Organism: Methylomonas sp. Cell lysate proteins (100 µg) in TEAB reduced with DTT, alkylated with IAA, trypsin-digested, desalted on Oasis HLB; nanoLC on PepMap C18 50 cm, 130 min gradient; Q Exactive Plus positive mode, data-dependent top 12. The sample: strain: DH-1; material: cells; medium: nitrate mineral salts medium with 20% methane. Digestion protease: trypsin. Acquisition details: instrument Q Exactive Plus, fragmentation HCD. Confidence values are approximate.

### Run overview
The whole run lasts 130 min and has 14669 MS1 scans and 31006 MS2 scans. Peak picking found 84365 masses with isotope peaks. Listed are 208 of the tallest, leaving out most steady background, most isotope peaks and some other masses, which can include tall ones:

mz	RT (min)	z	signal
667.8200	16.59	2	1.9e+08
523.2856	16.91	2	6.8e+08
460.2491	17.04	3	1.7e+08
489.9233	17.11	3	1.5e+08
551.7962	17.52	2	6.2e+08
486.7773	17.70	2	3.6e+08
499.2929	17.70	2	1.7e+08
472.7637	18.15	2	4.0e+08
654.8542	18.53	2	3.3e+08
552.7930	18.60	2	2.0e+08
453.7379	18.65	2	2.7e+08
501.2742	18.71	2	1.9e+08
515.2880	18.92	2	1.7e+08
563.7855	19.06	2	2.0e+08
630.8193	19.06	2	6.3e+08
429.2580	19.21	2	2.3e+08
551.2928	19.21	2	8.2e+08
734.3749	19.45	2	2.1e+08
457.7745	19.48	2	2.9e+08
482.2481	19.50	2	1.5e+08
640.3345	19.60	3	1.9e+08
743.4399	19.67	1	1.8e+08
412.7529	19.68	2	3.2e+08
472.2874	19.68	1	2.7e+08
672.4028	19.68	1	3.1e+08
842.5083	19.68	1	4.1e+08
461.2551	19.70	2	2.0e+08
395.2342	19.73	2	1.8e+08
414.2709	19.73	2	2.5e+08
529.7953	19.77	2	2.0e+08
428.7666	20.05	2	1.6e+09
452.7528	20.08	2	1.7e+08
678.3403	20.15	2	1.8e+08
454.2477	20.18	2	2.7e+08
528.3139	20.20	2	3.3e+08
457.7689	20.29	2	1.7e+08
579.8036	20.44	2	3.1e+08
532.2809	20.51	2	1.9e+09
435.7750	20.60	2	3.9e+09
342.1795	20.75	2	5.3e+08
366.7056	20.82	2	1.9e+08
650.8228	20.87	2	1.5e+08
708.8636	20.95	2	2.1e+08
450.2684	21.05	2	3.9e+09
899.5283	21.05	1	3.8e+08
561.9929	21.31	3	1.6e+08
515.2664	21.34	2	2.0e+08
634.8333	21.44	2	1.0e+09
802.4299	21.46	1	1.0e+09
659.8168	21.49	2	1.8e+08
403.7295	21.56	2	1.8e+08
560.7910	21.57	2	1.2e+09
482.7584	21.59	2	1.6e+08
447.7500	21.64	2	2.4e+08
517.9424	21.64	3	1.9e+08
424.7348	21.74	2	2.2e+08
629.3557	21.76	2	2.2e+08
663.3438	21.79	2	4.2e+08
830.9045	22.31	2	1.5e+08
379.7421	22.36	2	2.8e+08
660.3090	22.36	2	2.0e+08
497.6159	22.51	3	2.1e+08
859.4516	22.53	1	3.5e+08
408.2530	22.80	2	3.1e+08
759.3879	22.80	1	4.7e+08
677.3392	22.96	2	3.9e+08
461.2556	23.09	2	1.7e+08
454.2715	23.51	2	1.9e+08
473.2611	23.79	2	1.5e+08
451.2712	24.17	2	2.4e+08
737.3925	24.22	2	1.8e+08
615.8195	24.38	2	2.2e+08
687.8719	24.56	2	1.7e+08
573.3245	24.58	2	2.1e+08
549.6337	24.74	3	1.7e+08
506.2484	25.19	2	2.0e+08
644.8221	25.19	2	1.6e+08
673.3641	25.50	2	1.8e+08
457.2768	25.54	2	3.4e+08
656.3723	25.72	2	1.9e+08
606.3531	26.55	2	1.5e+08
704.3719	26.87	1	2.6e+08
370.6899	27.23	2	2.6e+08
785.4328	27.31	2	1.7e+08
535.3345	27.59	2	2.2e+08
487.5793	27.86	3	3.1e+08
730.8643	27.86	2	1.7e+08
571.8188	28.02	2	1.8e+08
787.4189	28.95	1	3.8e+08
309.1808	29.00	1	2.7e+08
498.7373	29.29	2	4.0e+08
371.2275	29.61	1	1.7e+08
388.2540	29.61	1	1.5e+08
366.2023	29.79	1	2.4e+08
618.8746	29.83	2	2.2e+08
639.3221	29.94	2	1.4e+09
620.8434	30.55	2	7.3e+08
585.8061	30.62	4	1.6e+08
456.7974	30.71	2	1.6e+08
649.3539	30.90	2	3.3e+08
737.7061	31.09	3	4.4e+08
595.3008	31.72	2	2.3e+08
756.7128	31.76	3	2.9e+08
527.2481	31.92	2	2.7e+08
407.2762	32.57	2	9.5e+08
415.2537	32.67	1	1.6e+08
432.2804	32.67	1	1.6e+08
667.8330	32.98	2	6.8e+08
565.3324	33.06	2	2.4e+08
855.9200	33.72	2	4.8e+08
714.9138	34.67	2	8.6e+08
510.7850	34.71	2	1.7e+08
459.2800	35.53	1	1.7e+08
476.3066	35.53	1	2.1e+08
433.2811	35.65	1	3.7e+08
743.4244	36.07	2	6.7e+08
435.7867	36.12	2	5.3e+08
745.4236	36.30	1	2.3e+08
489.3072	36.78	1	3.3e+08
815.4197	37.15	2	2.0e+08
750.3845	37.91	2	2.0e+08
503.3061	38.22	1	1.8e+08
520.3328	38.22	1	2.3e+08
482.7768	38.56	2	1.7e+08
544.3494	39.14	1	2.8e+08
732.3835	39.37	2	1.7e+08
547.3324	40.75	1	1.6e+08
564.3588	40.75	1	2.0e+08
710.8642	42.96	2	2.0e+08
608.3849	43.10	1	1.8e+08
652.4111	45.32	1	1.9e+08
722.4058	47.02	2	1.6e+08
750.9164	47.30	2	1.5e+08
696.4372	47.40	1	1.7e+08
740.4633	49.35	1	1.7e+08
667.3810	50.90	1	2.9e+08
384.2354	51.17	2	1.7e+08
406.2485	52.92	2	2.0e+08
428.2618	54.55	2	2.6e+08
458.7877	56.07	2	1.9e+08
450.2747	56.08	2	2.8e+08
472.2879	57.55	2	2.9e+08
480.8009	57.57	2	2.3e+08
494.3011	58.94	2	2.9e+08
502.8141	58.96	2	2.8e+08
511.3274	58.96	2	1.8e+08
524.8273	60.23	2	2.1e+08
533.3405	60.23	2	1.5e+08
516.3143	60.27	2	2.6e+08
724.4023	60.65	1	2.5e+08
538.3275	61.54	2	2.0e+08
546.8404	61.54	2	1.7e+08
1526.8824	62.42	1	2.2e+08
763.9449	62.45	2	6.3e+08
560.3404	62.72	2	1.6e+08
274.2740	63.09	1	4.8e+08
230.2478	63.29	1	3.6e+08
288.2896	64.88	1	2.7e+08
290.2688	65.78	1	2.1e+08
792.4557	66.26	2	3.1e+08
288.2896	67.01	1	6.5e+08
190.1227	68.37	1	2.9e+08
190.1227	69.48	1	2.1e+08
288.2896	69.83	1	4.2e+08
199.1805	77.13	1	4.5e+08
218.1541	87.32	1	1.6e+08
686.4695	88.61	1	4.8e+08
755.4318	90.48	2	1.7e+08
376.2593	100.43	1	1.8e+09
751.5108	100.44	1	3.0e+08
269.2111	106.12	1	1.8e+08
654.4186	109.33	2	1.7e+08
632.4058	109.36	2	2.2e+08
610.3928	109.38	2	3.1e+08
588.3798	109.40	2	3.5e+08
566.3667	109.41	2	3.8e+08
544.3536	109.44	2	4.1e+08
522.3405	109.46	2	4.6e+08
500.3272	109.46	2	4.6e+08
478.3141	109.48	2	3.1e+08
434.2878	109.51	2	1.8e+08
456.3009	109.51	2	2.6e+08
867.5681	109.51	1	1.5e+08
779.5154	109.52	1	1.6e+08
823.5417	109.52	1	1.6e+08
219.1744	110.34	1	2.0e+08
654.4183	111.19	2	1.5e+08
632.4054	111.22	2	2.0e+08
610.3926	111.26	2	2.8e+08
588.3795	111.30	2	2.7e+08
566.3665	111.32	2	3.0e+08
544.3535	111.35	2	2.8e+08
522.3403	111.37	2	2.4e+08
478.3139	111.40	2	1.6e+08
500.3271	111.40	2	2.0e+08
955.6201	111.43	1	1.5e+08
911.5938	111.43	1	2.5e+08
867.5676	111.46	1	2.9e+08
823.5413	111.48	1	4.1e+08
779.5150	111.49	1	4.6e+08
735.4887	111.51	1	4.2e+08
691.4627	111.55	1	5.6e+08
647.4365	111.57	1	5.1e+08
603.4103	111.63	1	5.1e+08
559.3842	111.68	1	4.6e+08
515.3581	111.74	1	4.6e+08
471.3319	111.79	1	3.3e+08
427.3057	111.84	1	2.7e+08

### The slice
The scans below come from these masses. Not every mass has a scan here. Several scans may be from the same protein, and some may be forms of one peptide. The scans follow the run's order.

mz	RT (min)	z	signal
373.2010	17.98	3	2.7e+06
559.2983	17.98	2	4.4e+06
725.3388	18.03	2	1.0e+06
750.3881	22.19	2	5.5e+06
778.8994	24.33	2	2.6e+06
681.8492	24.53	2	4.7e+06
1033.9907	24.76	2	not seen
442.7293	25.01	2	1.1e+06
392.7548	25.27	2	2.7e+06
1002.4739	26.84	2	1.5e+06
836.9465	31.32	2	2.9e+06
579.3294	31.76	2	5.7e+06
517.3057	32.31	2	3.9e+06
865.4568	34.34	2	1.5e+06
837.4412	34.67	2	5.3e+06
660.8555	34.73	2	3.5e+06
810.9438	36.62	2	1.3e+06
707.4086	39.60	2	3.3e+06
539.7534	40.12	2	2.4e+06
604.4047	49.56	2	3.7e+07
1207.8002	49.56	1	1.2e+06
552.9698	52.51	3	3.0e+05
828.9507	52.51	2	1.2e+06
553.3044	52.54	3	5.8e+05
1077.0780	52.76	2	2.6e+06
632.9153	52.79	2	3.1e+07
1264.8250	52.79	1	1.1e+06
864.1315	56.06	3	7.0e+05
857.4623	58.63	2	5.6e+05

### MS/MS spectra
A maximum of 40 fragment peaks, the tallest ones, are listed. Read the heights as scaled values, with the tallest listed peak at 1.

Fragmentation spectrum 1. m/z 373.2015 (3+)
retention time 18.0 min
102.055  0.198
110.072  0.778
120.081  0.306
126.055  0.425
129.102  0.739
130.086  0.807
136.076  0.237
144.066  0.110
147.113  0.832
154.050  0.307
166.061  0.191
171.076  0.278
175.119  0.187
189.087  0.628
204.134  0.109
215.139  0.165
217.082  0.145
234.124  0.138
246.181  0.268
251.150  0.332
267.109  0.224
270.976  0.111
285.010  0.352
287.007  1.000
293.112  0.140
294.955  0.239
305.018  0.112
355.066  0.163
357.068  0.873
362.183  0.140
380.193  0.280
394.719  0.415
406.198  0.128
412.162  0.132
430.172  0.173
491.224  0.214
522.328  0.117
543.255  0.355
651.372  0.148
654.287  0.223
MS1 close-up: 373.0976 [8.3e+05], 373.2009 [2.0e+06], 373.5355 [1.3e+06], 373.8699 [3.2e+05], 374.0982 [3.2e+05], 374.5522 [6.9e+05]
ID: SELHEYLVK (confidence 0.99)
Assigned peaks: 147.113 y1+, 246.181 y2+, 522.328 y4+, 651.372 y5+, 394.719 y6++, 217.082 b2+, 129.102 y1-H2O+, 130.086 y1-NH3+, 189.087 a2+, 362.183 int ELH-H2O, 380.193 int ELH, 406.198 int EYL, 412.162 int HEY-H2O, 430.172 int HEY, 543.255 int LHEY, 102.055 imm E, 110.072 imm H, 136.076 imm Y

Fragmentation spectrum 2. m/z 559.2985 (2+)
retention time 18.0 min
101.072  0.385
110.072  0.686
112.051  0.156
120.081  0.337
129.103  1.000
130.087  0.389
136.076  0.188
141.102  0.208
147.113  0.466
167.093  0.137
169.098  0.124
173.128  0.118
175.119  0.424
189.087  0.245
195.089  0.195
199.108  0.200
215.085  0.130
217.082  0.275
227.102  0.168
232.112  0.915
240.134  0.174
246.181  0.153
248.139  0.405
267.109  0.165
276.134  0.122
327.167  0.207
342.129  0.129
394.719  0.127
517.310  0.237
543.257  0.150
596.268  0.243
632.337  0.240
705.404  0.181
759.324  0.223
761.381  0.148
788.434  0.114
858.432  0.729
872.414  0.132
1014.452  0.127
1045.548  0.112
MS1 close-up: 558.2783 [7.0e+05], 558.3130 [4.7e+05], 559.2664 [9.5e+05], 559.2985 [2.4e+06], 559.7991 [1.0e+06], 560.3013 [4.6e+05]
Same neutral mass as scan 1, in a different charge state and at about the same time. Recurring here: scan 1's b2+, y1+, y2+ and y6++.
ID: SELHEYLVK (confidence 0.99)
Assigned peaks: 147.113 y1+, 246.181 y2+, 788.434 y6+, 394.719 y6++, 217.082 b2+, 596.268 b5+, 759.324 b6+, 872.414 b7+, 129.103 y1-H2O+, 130.087 y1-NH3+, 189.087 a2+, 543.257 int LHEY, 110.072 imm H, 136.076 imm Y

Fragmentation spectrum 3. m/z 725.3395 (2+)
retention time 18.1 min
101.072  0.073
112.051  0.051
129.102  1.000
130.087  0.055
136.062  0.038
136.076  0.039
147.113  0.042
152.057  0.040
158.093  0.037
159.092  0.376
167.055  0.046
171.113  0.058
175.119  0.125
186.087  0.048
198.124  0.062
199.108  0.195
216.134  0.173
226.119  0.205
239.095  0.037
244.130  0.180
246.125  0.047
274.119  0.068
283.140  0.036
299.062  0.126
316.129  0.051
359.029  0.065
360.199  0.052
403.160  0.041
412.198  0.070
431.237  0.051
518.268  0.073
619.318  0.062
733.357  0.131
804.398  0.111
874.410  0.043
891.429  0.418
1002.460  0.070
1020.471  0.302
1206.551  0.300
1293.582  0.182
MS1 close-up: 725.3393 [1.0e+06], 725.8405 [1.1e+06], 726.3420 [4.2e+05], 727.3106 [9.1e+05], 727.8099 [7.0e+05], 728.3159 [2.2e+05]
ID: [Carbamidomethyl]-VSWESANTSAGQR (confidence 0.85)
Assigned peaks: 175.119 y1+, 360.199 y3+, 431.237 y4+, 518.268 y5+, 619.318 y6+, 733.357 y7+, 804.398 y8+, 891.429 y9+, 1020.471 y10+, 1206.551 y11+, 1293.582 y12+, 244.130 b2+, 158.093 y1-NH3+, 874.410 y9-NH3+, 1002.460 y10-H2O+, 226.119 b2-H2O+, 412.198 b3-H2O+, 129.102 a1+, 216.134 a2+, 186.087 int AN, 246.125 int SW-CO, 274.119 int SW, 316.129 int WE, 403.160 int SWE, 101.072 imm Q, 159.092 imm W

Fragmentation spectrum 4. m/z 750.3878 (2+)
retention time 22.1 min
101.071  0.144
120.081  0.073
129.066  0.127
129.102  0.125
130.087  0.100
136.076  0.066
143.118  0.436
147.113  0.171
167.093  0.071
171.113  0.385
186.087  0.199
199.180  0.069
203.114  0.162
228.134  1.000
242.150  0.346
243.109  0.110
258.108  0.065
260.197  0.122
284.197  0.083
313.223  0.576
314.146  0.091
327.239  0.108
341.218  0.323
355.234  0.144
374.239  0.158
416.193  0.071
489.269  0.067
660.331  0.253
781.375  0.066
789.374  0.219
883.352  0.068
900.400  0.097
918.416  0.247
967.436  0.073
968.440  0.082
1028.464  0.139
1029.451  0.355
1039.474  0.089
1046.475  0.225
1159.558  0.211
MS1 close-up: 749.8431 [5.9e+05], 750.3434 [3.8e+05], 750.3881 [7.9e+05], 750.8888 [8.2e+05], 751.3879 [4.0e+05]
ID: VAGLIQEEGNDNLK (confidence 0.99)
Assigned peaks: 147.113 y1+, 260.197 y2+, 374.239 y3+, 489.269 y4+, 660.331 y6+, 789.374 y7+, 918.416 y8+, 1046.475 y9+, 1159.558 y10+, 171.113 b2+, 228.134 b3+, 341.218 b4+, 129.102 y1-H2O+, 130.087 y1-NH3+, 900.400 y8-H2O+, 1028.464 y9-H2O+, 1029.451 y9-NH3+, 143.118 a2+, 313.223 a4+, 129.066 int AG, 242.150 int IQ, 258.108 int QE, 284.197 int GLI, 355.234 int LIQ, 101.071 imm Q

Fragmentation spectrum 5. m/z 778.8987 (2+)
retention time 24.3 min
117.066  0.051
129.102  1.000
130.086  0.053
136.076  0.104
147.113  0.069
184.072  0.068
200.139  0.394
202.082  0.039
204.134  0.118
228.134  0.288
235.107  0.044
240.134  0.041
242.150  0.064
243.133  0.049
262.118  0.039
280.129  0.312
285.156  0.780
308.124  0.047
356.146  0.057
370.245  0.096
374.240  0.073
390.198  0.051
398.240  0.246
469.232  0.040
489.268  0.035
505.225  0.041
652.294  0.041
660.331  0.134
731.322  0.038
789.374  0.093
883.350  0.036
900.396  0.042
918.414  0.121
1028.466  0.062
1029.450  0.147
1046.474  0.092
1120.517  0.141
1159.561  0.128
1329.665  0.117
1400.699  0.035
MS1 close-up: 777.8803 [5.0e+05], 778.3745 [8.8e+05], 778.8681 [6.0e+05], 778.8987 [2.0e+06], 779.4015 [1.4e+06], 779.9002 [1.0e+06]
Relative to scan 4, this peptide measures about 57.02 Da heavier. Recurring here: that scan's y1+, y3+, y4+, y6+, y7+, y8+, y9+ and y10+. Shifted by that mass: that scan's b2+ to 228.134, b3+ to 285.156, b4+ to 398.240.
ID: [Carbamidomethyl]-VAGLIQEEGNDNLK (confidence 0.90)
Assigned peaks: 147.113 y1+, 374.240 y3+, 489.268 y4+, 660.331 y6+, 789.374 y7+, 918.414 y8+, 1046.474 y9+, 1159.561 y10+, 1329.665 y12+, 1400.699 y13+, 228.134 b2+, 285.156 b3+, 398.240 b4+, 130.086 y1-NH3+, 1028.466 y9-H2O+, 1029.450 y9-NH3+, 129.102 a1+, 200.139 a2+, 370.245 a4+, 242.150 int IQ

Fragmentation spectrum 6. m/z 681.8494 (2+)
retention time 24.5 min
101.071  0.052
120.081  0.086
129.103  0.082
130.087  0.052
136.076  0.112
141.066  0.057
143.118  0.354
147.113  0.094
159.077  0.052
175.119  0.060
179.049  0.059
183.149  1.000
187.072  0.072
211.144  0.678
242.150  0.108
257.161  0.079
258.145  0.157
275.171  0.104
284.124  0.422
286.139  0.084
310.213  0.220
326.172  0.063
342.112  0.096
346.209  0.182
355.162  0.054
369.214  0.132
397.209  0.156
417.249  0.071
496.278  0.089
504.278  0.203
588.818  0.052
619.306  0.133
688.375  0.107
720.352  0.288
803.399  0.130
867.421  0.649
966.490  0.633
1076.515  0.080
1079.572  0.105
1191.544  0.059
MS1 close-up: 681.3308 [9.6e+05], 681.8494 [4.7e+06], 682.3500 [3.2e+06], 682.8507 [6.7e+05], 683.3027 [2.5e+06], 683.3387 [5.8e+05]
ID: ADPIVFTDSAAQK (confidence 0.99)
Assigned peaks: 147.113 y1+, 275.171 y2+, 346.209 y3+, 417.249 y4+, 504.278 y5+, 619.306 y6+, 720.352 y7+, 867.421 y8+, 966.490 y9+, 1079.572 y10+, 588.818 y11++, 187.072 b2+, 284.124 b3+, 397.209 b4+, 496.278 b5+, 129.103 y1-H2O+, 130.087 y1-NH3+, 257.161 y2-H2O+, 258.145 y2-NH3+, 159.077 a2+, 369.214 a4+, 183.149 int PI-CO, 211.144 int PI, 310.213 int PIV, 326.172 int DPI, 101.071 imm Q, 120.081 imm F

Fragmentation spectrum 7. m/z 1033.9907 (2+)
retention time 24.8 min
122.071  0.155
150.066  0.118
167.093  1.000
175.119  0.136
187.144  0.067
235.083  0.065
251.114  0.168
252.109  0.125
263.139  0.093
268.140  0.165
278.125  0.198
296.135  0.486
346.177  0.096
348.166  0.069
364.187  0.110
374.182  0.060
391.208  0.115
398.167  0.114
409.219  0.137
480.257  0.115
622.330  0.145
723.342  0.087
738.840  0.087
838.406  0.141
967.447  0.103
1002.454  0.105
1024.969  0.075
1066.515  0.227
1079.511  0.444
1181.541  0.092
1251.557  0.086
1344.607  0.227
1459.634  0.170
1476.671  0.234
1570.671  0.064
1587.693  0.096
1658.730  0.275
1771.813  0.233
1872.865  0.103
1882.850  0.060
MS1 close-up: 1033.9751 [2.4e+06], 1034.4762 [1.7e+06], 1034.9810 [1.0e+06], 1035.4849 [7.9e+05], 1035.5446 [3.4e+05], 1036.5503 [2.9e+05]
ID: VYTLNPQGDPESNSYQVR (confidence 0.90)
Assigned peaks: 175.119 y1+, 1079.511 y9+, 1251.557 y11+, 1476.671 y13+, 738.840 y13++, 263.139 b2+, 364.187 b3+, 1459.634 y13-NH3+, 346.177 b3-H2O+, 398.167 int PQGD

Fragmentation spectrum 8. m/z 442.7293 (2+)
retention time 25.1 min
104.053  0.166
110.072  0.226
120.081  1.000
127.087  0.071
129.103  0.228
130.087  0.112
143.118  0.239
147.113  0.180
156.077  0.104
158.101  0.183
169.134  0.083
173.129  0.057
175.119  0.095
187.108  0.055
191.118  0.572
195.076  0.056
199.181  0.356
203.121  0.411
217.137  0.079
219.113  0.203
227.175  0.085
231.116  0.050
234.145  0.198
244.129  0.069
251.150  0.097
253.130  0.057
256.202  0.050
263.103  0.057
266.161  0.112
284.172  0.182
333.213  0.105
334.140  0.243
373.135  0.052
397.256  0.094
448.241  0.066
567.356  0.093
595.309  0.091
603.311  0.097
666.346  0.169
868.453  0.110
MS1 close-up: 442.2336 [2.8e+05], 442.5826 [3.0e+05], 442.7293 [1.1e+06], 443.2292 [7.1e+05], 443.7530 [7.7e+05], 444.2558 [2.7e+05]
ID: AFAFDVSK (confidence 0.99)
Assigned peaks: 147.113 y1+, 234.145 y2+, 333.213 y3+, 448.241 y4+, 595.309 y5+, 666.346 y6+, 219.113 b2+, 129.103 y1-H2O+, 130.087 y1-NH3+, 191.118 a2+, 187.108 int VS, 263.103 int FD, 334.140 int AFD, 120.081 imm F

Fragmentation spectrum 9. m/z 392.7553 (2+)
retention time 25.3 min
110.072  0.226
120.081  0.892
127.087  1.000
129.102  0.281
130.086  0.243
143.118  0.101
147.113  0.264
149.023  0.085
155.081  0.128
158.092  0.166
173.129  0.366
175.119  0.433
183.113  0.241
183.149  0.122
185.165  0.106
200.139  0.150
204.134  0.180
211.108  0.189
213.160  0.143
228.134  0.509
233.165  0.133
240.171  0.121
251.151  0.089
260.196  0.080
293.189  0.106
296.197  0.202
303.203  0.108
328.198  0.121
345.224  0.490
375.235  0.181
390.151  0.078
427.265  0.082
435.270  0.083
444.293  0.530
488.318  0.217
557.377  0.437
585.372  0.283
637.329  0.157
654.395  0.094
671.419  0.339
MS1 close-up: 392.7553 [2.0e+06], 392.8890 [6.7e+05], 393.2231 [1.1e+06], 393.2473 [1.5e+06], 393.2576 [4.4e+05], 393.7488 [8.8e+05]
ID: LNIVGLR (confidence 0.45); LNLVGLR (confidence 0.45)
Assigned peaks for the leading candidate: 175.119 y1+, 345.224 y3+, 444.293 y4+, 557.377 y5+, 671.419 y6+, 228.134 b2+, 158.092 y1-NH3+, 328.198 y3-NH3+, 427.265 y4-NH3+, 654.395 y6-NH3+, 211.108 b2-NH3+, 200.139 a2+

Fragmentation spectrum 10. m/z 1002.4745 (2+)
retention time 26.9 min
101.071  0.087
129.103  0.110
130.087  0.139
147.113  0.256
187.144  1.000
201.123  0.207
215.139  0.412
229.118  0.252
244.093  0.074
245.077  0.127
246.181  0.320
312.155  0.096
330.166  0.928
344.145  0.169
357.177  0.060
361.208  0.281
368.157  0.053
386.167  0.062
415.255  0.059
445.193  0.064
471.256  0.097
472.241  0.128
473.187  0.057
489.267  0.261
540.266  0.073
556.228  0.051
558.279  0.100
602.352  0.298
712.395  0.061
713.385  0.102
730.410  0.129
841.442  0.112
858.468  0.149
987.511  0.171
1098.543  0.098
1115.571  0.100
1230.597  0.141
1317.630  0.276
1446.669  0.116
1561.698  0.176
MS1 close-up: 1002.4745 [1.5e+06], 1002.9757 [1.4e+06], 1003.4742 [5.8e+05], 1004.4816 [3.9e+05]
ID: TLDLDESDQEQQLQDVK (confidence 0.99)
Assigned peaks: 147.113 y1+, 246.181 y2+, 361.208 y3+, 489.267 y4+, 602.352 y5+, 730.410 y6+, 858.468 y7+, 987.511 y8+, 1115.571 y9+, 1230.597 y10+, 1317.630 y11+, 1446.669 y12+, 1561.698 y13+, 215.139 b2+, 330.166 b3+, 558.279 b5+, 129.103 y1-H2O+, 130.087 y1-NH3+, 471.256 y4-H2O+, 472.241 y4-NH3+, 712.395 y6-H2O+, 713.385 y6-NH3+, 841.442 y7-NH3+, 1098.543 y9-NH3+, 312.155 b3-H2O+, 540.266 b5-H2O+, 187.144 a2+, 201.123 int LD-CO, 229.118 int LD, 244.093 int DQ, 245.077 int DE, 344.145 int DLD, 357.177 int LQD, 368.157 int QEQ-H2O, 386.167 int QEQ, 445.193 int LDES, 473.187 int DLDE, 101.071 imm Q

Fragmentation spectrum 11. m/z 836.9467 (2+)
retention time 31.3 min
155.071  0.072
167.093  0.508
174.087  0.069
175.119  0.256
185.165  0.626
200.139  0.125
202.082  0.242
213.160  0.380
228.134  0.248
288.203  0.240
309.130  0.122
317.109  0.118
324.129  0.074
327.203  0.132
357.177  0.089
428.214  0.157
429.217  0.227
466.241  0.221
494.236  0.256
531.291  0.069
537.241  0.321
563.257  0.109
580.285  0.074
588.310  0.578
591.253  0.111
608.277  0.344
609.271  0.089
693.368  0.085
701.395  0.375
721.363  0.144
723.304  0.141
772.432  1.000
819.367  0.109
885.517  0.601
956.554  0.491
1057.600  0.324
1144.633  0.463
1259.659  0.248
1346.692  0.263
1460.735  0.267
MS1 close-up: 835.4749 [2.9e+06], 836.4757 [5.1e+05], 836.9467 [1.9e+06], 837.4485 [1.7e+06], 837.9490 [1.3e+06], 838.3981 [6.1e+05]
ID: VLNSDSTAIALGNELR (confidence 0.99)
Assigned peaks: 175.119 y1+, 288.203 y2+, 531.291 y4+, 588.310 y5+, 701.395 y6+, 772.432 y7+, 885.517 y8+, 956.554 y9+, 1057.600 y10+, 1144.633 y11+, 1259.659 y12+, 1346.692 y13+, 1460.735 y14+, 213.160 b2+, 327.203 b3+, 185.165 a2+, 174.087 int NS-CO, 200.139 int LN-CO, 202.082 int NS, 228.134 int LN, 317.109 int NSD, 357.177 int NEL

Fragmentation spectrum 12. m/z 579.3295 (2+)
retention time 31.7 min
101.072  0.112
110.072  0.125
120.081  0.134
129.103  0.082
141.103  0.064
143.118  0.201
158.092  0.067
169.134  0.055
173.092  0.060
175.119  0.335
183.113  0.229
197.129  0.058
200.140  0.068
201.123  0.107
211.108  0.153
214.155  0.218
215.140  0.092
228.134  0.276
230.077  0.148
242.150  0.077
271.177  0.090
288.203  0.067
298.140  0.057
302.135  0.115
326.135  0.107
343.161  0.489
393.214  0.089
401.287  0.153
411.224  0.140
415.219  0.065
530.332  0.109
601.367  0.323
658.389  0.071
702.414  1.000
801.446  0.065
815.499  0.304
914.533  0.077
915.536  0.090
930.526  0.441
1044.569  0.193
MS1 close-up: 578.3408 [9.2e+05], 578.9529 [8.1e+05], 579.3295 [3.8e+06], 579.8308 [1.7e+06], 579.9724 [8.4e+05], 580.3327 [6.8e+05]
ID: LNDITAEILR (confidence 0.99)
Assigned peaks: 175.119 y1+, 288.203 y2+, 401.287 y3+, 530.332 y4+, 601.367 y5+, 702.414 y6+, 815.499 y7+, 930.526 y8+, 1044.569 y9+, 228.134 b2+, 343.161 b3+, 158.092 y1-NH3+, 271.177 y2-NH3+, 211.108 b2-NH3+, 326.135 b3-NH3+, 200.140 a2+, 173.092 int TA, 197.129 int IT-H2O, 215.140 int IT, 230.077 int ND, 302.135 int TAE, 415.219 int ITAE

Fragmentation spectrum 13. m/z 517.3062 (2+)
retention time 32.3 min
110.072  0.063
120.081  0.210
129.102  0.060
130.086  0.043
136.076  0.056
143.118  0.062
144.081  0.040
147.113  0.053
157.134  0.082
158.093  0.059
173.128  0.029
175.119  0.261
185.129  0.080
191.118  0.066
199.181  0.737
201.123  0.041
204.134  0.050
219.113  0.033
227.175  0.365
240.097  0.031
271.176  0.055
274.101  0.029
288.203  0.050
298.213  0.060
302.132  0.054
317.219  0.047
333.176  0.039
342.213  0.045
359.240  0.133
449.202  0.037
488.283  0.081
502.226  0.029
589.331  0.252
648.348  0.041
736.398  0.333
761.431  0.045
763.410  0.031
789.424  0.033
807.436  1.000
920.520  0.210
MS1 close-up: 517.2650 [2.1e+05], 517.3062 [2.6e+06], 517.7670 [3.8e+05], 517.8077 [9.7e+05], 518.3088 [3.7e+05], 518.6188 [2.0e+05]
ID: ILAFTEALR (confidence 0.99)
Assigned peaks: 175.119 y1+, 288.203 y2+, 359.240 y3+, 488.283 y4+, 589.331 y5+, 736.398 y6+, 807.436 y7+, 920.520 y8+, 227.175 b2+, 298.213 b3+, 158.093 y1-NH3+, 271.176 y2-NH3+, 342.213 y3-NH3+, 789.424 y7-H2O+, 199.181 a2+, 157.134 int LA-CO, 185.129 int LA, 191.118 int AF-CO, 219.113 int AF, 302.132 int TEA, 449.202 int AFTE, 120.081 imm F

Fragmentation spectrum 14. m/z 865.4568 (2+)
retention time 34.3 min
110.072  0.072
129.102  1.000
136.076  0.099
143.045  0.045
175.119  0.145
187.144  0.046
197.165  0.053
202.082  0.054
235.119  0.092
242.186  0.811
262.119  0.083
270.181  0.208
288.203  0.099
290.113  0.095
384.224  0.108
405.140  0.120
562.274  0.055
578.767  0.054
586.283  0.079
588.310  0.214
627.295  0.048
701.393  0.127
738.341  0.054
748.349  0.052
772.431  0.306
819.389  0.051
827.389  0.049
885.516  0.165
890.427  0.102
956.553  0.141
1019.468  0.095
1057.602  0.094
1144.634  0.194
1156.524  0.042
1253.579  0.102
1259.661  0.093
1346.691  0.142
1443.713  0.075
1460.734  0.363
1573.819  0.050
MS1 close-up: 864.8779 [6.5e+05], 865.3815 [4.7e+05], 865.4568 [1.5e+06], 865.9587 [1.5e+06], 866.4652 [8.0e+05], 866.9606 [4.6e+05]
Compared with scan 11, the neutral mass is about 57.02 Da heavier. Shared peaks include that scan's y7+, y8+, y9+, y10+, y11+, y12+, y13+ and y14+. Shifted by that mass: that scan's b2+ to 270.181, b3+ to 384.224.
ID: [Carbamidomethyl]-VLNSDSTAIALGNELR (confidence 0.75)
Assigned peaks: 175.119 y1+, 288.203 y2+, 588.310 y5+, 701.393 y6+, 772.431 y7+, 885.516 y8+, 956.553 y9+, 1057.602 y10+, 1144.634 y11+, 1259.661 y12+, 1346.691 y13+, 1460.734 y14+, 1573.819 y15+, 270.181 b2+, 384.224 b3+, 586.283 b5+, 1443.713 y14-NH3+, 827.389 b8-H2O+, 129.102 a1+, 242.186 a2+, 202.082 int NS

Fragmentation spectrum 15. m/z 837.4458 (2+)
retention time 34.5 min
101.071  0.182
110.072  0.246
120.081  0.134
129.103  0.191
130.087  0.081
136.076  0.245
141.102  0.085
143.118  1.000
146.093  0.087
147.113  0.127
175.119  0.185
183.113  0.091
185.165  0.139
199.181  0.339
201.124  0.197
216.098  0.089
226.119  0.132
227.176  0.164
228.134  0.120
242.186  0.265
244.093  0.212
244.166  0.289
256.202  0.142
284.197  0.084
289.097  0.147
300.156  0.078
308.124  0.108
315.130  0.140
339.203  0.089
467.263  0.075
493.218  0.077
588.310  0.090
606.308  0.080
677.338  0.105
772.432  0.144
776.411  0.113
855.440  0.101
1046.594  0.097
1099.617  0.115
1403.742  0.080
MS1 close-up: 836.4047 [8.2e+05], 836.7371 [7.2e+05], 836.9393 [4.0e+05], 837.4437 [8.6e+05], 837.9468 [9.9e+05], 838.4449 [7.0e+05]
ID: VLNSDSTAIALGNELR at M+1 (confidence 0.60); LINEAEAYANEVIPK (confidence 0.05)
Assigned peaks for the leading candidate: 175.119 y1+, 588.310 y5+, 772.432 y7+, 185.165 a2+

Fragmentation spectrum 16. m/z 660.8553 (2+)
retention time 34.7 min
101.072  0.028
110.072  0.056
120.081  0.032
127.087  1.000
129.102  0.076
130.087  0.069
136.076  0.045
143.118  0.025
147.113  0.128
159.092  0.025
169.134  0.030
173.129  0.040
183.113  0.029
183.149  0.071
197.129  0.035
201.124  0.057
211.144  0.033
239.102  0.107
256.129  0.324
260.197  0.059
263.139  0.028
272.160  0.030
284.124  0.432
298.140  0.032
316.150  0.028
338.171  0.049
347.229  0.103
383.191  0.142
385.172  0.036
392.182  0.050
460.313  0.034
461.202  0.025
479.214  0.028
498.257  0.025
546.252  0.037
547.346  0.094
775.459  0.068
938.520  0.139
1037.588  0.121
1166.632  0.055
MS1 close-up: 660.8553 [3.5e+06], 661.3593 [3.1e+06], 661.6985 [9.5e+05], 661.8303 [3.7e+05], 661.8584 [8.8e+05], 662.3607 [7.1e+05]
ID: [Carbamidomethyl]-PEVYIDSLSIK (confidence 0.85)
Assigned peaks: 147.113 y1+, 260.197 y2+, 347.229 y3+, 460.313 y4+, 547.346 y5+, 775.459 y7+, 938.520 y8+, 1037.588 y9+, 1166.632 y10+, 284.124 b2+, 383.191 b3+, 546.252 b4+, 129.102 y1-H2O+, 130.087 y1-NH3+, 127.087 a1+, 256.129 a2+, 173.129 int SL-CO, 183.113 int SL-H2O, 201.124 int SL, 263.139 int VY, 298.140 int IDS-H2O, 316.150 int IDS, 392.182 int EVY, 479.214 int YIDS, 136.076 imm Y

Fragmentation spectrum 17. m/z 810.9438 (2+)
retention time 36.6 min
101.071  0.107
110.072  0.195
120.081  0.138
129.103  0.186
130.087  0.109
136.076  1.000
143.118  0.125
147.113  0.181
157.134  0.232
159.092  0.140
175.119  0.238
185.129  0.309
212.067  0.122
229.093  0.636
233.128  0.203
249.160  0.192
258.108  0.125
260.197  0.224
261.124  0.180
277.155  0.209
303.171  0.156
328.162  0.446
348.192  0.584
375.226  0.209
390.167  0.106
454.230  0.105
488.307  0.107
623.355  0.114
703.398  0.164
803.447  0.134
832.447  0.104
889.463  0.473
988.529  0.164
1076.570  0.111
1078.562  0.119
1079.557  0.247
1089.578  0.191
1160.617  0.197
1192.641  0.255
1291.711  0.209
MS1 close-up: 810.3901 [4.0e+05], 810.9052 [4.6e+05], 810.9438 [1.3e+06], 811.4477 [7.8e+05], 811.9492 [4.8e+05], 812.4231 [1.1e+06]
ID: ALYLATVGESGAIDLK (confidence 0.99)
Assigned peaks: 147.113 y1+, 260.197 y2+, 375.226 y3+, 488.307 y4+, 703.398 y7+, 832.447 y8+, 889.463 y9+, 988.529 y10+, 1089.578 y11+, 1160.617 y12+, 185.129 b2+, 348.192 b3+, 129.103 y1-H2O+, 130.087 y1-NH3+, 157.134 a2+, 249.160 int LY-CO, 277.155 int LY, 136.076 imm Y

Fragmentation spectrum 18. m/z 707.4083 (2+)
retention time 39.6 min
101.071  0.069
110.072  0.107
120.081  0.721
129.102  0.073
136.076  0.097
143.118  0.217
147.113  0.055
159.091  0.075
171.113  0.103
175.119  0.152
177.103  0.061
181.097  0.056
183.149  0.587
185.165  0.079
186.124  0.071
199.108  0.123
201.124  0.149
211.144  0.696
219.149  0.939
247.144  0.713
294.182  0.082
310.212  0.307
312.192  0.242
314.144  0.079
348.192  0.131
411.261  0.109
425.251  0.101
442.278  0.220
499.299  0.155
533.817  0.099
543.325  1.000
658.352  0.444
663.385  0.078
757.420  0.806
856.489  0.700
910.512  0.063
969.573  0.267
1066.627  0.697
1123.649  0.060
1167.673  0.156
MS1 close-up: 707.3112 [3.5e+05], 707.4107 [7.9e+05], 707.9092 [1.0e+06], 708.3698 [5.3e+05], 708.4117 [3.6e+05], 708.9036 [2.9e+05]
ID: FVTPLVVDTPLGR (confidence 0.99)
Assigned peaks: 175.119 y1+, 442.278 y4+, 543.325 y5+, 658.352 y6+, 757.420 y7+, 856.489 y8+, 969.573 y9+, 1066.627 y10+, 533.817 y10++, 1167.673 y11+, 247.144 b2+, 348.192 b3+, 425.251 y4-NH3+, 219.149 a2+, 143.118 int LG-CO, 171.113 int LG, 181.097 int TP-H2O, 183.149 int PL-CO, 199.108 int TP, 201.124 int VT, 211.144 int PL, 294.182 int TPL-H2O, 310.212 int PLV, 312.192 int TPL, 411.261 int VTPL, 120.081 imm F

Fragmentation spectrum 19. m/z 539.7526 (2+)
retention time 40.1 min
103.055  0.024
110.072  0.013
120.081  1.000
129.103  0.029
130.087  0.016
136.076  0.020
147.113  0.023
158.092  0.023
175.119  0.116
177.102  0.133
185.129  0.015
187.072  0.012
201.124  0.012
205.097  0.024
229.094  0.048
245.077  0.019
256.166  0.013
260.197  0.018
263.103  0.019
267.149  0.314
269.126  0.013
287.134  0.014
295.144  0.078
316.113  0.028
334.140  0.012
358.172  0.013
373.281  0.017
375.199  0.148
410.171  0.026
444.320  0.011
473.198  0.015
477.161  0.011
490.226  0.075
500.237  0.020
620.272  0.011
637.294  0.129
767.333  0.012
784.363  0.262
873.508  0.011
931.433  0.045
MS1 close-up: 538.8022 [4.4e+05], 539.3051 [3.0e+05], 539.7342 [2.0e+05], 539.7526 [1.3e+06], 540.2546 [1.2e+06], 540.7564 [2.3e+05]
ID: FFFFDAER (confidence 0.99)
Assigned peaks: 175.119 y1+, 375.199 y3+, 490.226 y4+, 637.294 y5+, 784.363 y6+, 931.433 y7+, 295.144 b2+, 158.092 y1-NH3+, 287.134 y2-NH3+, 358.172 y3-NH3+, 473.198 y4-NH3+, 620.272 y5-NH3+, 767.333 y6-NH3+, 267.149 a2+, 187.072 int DA, 263.103 int FD, 316.113 int DAE, 334.140 int FDA, 410.171 int FFD, 120.081 imm F

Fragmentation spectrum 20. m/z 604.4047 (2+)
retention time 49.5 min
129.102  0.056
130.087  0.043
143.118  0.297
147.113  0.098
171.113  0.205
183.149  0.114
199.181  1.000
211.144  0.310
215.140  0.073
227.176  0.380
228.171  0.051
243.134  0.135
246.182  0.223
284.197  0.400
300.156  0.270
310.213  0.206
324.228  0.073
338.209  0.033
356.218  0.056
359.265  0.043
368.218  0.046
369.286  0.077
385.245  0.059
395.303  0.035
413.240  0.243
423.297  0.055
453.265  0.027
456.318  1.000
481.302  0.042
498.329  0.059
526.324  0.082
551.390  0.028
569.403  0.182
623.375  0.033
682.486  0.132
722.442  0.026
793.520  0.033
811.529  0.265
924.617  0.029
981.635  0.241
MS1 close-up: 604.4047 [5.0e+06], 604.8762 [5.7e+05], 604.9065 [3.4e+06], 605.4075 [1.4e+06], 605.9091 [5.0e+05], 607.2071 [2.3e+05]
ID: LLGIEILPLVK (confidence 0.99)
Assigned peaks: 147.113 y1+, 246.182 y2+, 359.265 y3+, 456.318 y4+, 569.403 y5+, 682.486 y6+, 811.529 y7+, 924.617 y8+, 981.635 y9+, 227.176 b2+, 284.197 b3+, 526.324 b5+, 129.102 y1-H2O+, 130.087 y1-NH3+, 228.171 y2-H2O+, 793.520 y7-H2O+, 199.181 a2+, 498.329 a5+, 143.118 int LG-CO, 171.113 int LG, 183.149 int LP-CO, 211.144 int LP, 215.140 int IE-CO, 243.134 int IE, 300.156 int GIE, 310.213 int PLV, 324.228 int ILP, 338.209 int IEI-H2O, 356.218 int IEI, 413.240 int LGIE, 423.297 int LPLV

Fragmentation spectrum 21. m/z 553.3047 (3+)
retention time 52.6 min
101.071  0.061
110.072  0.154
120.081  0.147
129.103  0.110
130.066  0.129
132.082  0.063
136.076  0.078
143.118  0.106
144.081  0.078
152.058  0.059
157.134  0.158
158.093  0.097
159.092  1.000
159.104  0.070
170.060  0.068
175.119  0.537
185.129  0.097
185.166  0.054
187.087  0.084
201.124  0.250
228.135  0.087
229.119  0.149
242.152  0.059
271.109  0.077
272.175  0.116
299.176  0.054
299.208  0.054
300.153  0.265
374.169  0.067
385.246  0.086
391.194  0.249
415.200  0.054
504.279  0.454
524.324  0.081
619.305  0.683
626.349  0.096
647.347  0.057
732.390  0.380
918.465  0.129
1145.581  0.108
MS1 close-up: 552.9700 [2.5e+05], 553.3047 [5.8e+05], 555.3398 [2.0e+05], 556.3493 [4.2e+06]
ID: IADIVGGLWLDITDR at M+1 (confidence 0.99)
Assigned peaks: 175.119 y1+, 391.194 y3+, 504.279 y4+, 619.305 y5+, 732.390 y6+, 918.465 y7+, 1145.581 y10+, 185.129 b2+, 300.153 b3+, 626.349 b7+, 158.093 y1-NH3+, 374.169 y3-NH3+, 157.134 a2+, 201.124 int DI-CO, 228.135 int GGL, 229.119 int DI, 415.200 int WLD, 159.092 imm W

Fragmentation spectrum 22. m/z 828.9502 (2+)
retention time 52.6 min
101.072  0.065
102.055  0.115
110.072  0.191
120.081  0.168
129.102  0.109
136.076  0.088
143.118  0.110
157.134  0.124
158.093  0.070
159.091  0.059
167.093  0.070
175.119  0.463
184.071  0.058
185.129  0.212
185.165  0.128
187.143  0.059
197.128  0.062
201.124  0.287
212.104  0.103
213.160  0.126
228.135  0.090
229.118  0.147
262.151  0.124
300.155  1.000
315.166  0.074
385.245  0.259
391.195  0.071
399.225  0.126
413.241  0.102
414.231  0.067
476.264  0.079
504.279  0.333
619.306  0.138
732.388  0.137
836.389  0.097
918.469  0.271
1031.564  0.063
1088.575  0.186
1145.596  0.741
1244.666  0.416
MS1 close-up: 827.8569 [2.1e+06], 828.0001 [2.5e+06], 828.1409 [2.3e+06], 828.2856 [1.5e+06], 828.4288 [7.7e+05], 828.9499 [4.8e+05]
ID: IADIVGGLWLDITDR (confidence 0.99)
Assigned peaks: 175.119 y1+, 391.195 y3+, 504.279 y4+, 619.306 y5+, 732.388 y6+, 918.469 y7+, 1088.575 y9+, 1145.596 y10+, 1244.666 y11+, 185.129 b2+, 300.155 b3+, 413.241 b4+, 158.093 y1-NH3+, 157.134 a2+, 385.245 a4+, 185.165 int IV-CO, 201.124 int DI-CO, 213.160 int IV, 228.135 int GGL, 229.118 int DI, 399.225 int ADIV, 159.091 imm W

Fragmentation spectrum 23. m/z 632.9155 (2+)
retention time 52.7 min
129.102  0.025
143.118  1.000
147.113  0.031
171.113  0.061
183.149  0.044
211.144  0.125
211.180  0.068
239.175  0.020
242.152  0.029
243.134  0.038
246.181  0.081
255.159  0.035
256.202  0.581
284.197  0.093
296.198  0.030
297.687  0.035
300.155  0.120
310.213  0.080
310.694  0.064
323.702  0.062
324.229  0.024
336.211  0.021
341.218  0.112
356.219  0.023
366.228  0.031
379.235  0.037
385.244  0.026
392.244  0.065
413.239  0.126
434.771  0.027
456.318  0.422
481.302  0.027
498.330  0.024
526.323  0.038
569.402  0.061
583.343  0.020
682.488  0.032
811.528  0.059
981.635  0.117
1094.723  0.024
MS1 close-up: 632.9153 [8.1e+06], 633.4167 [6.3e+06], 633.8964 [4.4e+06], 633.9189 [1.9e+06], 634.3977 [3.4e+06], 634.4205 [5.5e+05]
Relative to scan 20, the neutral mass is about 57.02 Da heavier. Shared peaks include that scan's y1+, y2+, y4+, y5+, y6+, y7+ and y9+. Shifted by that mass: scan 20's b2+ to 284.197, b3+ to 341.218, b5+ to 583.343.
ID: [Carbamidomethyl]-LLGIEILPLVK (confidence 0.90)
Assigned peaks: 147.113 y1+, 246.181 y2+, 456.318 y4+, 569.402 y5+, 682.488 y6+, 811.528 y7+, 981.635 y9+, 1094.723 y10+, 171.113 b1+, 284.197 b2+, 341.218 b3+, 583.343 b5+, 129.102 y1-H2O+, 143.118 a1+, 256.202 a2+, 183.149 int LP-CO, 211.144 int LP, 243.134 int IE, 300.155 int GIE, 310.213 int PLV, 324.229 int ILP, 356.219 int IEI, 413.239 int LGIE

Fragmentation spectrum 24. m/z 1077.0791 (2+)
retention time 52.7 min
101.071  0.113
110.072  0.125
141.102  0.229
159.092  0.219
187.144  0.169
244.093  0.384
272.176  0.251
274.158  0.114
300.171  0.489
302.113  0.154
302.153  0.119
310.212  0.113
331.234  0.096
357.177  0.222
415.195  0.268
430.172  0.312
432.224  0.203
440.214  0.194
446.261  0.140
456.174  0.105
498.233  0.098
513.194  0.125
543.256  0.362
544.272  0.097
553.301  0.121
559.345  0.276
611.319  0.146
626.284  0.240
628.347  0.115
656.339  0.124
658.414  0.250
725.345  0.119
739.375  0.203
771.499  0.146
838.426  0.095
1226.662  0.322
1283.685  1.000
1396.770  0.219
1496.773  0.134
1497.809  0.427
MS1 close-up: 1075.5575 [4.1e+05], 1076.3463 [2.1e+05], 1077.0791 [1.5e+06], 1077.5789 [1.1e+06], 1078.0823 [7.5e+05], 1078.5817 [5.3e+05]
ID: not identified

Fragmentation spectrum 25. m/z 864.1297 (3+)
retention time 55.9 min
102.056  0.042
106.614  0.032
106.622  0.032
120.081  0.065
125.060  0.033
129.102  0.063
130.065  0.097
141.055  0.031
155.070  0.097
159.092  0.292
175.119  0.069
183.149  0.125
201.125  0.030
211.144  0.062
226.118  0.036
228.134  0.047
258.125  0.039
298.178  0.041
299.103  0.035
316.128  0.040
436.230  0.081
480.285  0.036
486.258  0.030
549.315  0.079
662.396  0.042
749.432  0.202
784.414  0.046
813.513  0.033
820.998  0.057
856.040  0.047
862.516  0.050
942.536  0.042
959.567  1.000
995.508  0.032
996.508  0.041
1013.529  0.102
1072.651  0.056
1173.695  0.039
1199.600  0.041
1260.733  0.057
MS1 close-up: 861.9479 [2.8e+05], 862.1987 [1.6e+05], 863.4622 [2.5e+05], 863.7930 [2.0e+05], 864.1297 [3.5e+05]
ID: DKLEANLGTAWESTLPISLLGGFR at M+2 (confidence 0.99)
Assigned peaks: 175.119 y1+, 436.230 y4+, 549.315 y5+, 662.396 y6+, 749.432 y7+, 862.516 y8+, 959.567 y9+, 480.285 y9++, 1072.651 y10+, 1173.695 y11+, 1260.733 y12+, 486.258 b4+, 784.414 b7+, 1013.529 b10+, 1199.600 b11+, 942.536 y9-NH3+, 226.118 b2-H2O+, 995.508 b10-H2O+, 996.508 b10-NH3+, 183.149 int LP-CO, 201.125 int IS, 211.144 int LP, 228.134 int NL, 258.125 int AW, 298.178 int PIS, 316.128 int WE, 102.056 imm E, 120.081 imm F, 159.092 imm W

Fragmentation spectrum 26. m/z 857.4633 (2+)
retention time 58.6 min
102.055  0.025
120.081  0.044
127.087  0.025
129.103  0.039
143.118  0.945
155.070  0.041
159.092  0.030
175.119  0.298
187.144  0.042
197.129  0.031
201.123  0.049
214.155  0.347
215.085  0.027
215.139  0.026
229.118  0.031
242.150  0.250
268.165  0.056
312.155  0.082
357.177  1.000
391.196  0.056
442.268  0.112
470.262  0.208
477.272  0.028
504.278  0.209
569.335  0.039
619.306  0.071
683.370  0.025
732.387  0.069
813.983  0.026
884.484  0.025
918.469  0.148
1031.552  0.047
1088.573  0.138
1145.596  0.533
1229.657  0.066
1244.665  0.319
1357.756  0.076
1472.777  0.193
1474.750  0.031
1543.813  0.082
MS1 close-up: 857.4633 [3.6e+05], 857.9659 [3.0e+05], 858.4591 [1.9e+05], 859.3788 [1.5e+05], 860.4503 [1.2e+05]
Against scan 22, this peptide measures about 57.03 Da heavier. Shared peaks include scan 22's y3+, y4+, y5+, y6+, y7+, y9+, y10+ and y11+. Moved by the same mass: that scan's b2+ to 242.150, b3+ to 357.177, b4+ to 470.262.
ID: [Carbamidomethyl]-IADIVGGLWLDITDR (confidence 0.85)
Assigned peaks: 175.119 y1+, 391.196 y3+, 504.278 y4+, 619.306 y5+, 732.387 y6+, 918.469 y7+, 1031.552 y8+, 1088.573 y9+, 1145.596 y10+, 1244.665 y11+, 1357.756 y12+, 1472.777 y13+, 1543.813 y14+, 242.150 b2+, 357.177 b3+, 470.262 b4+, 569.335 b5+, 683.370 b7+, 143.118 a1+, 214.155 a2+, 442.268 a4+, 187.144 int IT-CO, 197.129 int IT-H2O, 201.123 int DI-CO, 215.139 int IT, 229.118 int DI, 159.092 imm W

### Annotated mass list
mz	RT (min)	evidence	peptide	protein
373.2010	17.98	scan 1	SELHEYLVK	Uncharacterized protein (A0A291IQF7)
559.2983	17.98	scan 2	SELHEYLVK	Uncharacterized protein (A0A291IQF7)
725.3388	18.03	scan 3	[Carbamidomethyl]-VSWESANTSAGQR	Uncharacterized protein (A0A291IQF7)
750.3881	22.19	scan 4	VAGLIQEEGNDNLK	erpA
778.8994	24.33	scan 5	[Carbamidomethyl]-VAGLIQEEGNDNLK	erpA
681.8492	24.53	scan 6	ADPIVFTDSAAQK	erpA
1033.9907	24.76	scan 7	VYTLNPQGDPESNSYQVR	Uncharacterized protein (A0A291IQF7)
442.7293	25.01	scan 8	AFAFDVSK	nqrD
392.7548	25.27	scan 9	LNIVGLR (I or L uncertain)	Acyl-[acyl-carrier-protein]--UDP-N-acetylglucosamine O-acyltransferase (A0A291IG95)
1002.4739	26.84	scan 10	TLDLDESDQEQQLQDVK	Uncharacterized protein (A0A291IQF7)
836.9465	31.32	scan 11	VLNSDSTAIALGNELR	Uncharacterized protein (A0A291IQF7)
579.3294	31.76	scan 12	LNDITAEILR	Uncharacterized protein (A0A291IQF7)
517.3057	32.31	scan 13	ILAFTEALR	Uncharacterized protein (A0A291IQF7)
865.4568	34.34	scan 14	[Carbamidomethyl]-VLNSDSTAIALGNELR (uncertain)	Uncharacterized protein (A0A291IQF7), if the peptide is right
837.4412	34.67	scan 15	VLNSDSTAIALGNELR at M+1 (uncertain)	Uncharacterized protein (A0A291IQF7), if the peptide is right
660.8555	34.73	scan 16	[Carbamidomethyl]-PEVYIDSLSIK	Uncharacterized protein (A0A291IQF7)
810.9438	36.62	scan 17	ALYLATVGESGAIDLK	Uncharacterized protein (A0A291IQF7)
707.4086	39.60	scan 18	FVTPLVVDTPLGR	Uncharacterized protein (A0A291IQF7)
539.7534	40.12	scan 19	FFFFDAER	Uncharacterized protein (A0A291IQF7)
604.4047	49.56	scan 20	LLGIEILPLVK	nqrD
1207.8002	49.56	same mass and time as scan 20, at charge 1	LLGIEILPLVK	nqrD
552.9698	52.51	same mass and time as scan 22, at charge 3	IADIVGGLWLDITDR	Uncharacterized protein (A0A291IQF7)
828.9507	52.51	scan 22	IADIVGGLWLDITDR	Uncharacterized protein (A0A291IQF7)
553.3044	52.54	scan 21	IADIVGGLWLDITDR at M+1	Uncharacterized protein (A0A291IQF7)
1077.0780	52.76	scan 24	unlabelled	-
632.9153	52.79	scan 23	[Carbamidomethyl]-LLGIEILPLVK	nqrD
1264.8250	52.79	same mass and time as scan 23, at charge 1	[Carbamidomethyl]-LLGIEILPLVK	nqrD
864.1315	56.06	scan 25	DKLEANLGTAWESTLPISLLGGFR at M+2	Uncharacterized protein (A0A291IQF7)
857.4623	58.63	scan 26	[Carbamidomethyl]-IADIVGGLWLDITDR	Uncharacterized protein (A0A291IQF7)

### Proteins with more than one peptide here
- Scans 1, 2, 3, 7, 10, 11, 12, 13, 16, 17, 18, 19, 21, 22, 25 and 26: 13 peptides of Uncharacterized protein (A1356_11930, A0A291IQF7, Methylomonas koyamae). These scans cover residues 2-12, 50-65, 163-170, 223-232, 239-255, 291-323, 439-454, 534-548, 573-585, 589-597, 602-614 and 660-677 of its 687 residues. Scans 14 and 15 may belong here too.
- Scans 4, 5 and 6: 2 peptides of Iron-sulfur cluster insertion protein ErpA (erpA, A0A177PEZ9, Methylomonas koyamae). These scans cover residues 2-28 of its 110 residues.
- Scans 8, 20 and 23: 2 peptides of Na(+)-translocating NADH-quinone reductase subunit D (nqrD, A0A177PCL4, Methylomonas koyamae). These scans cover residues 90-97 and 158-168 of its 222 residues.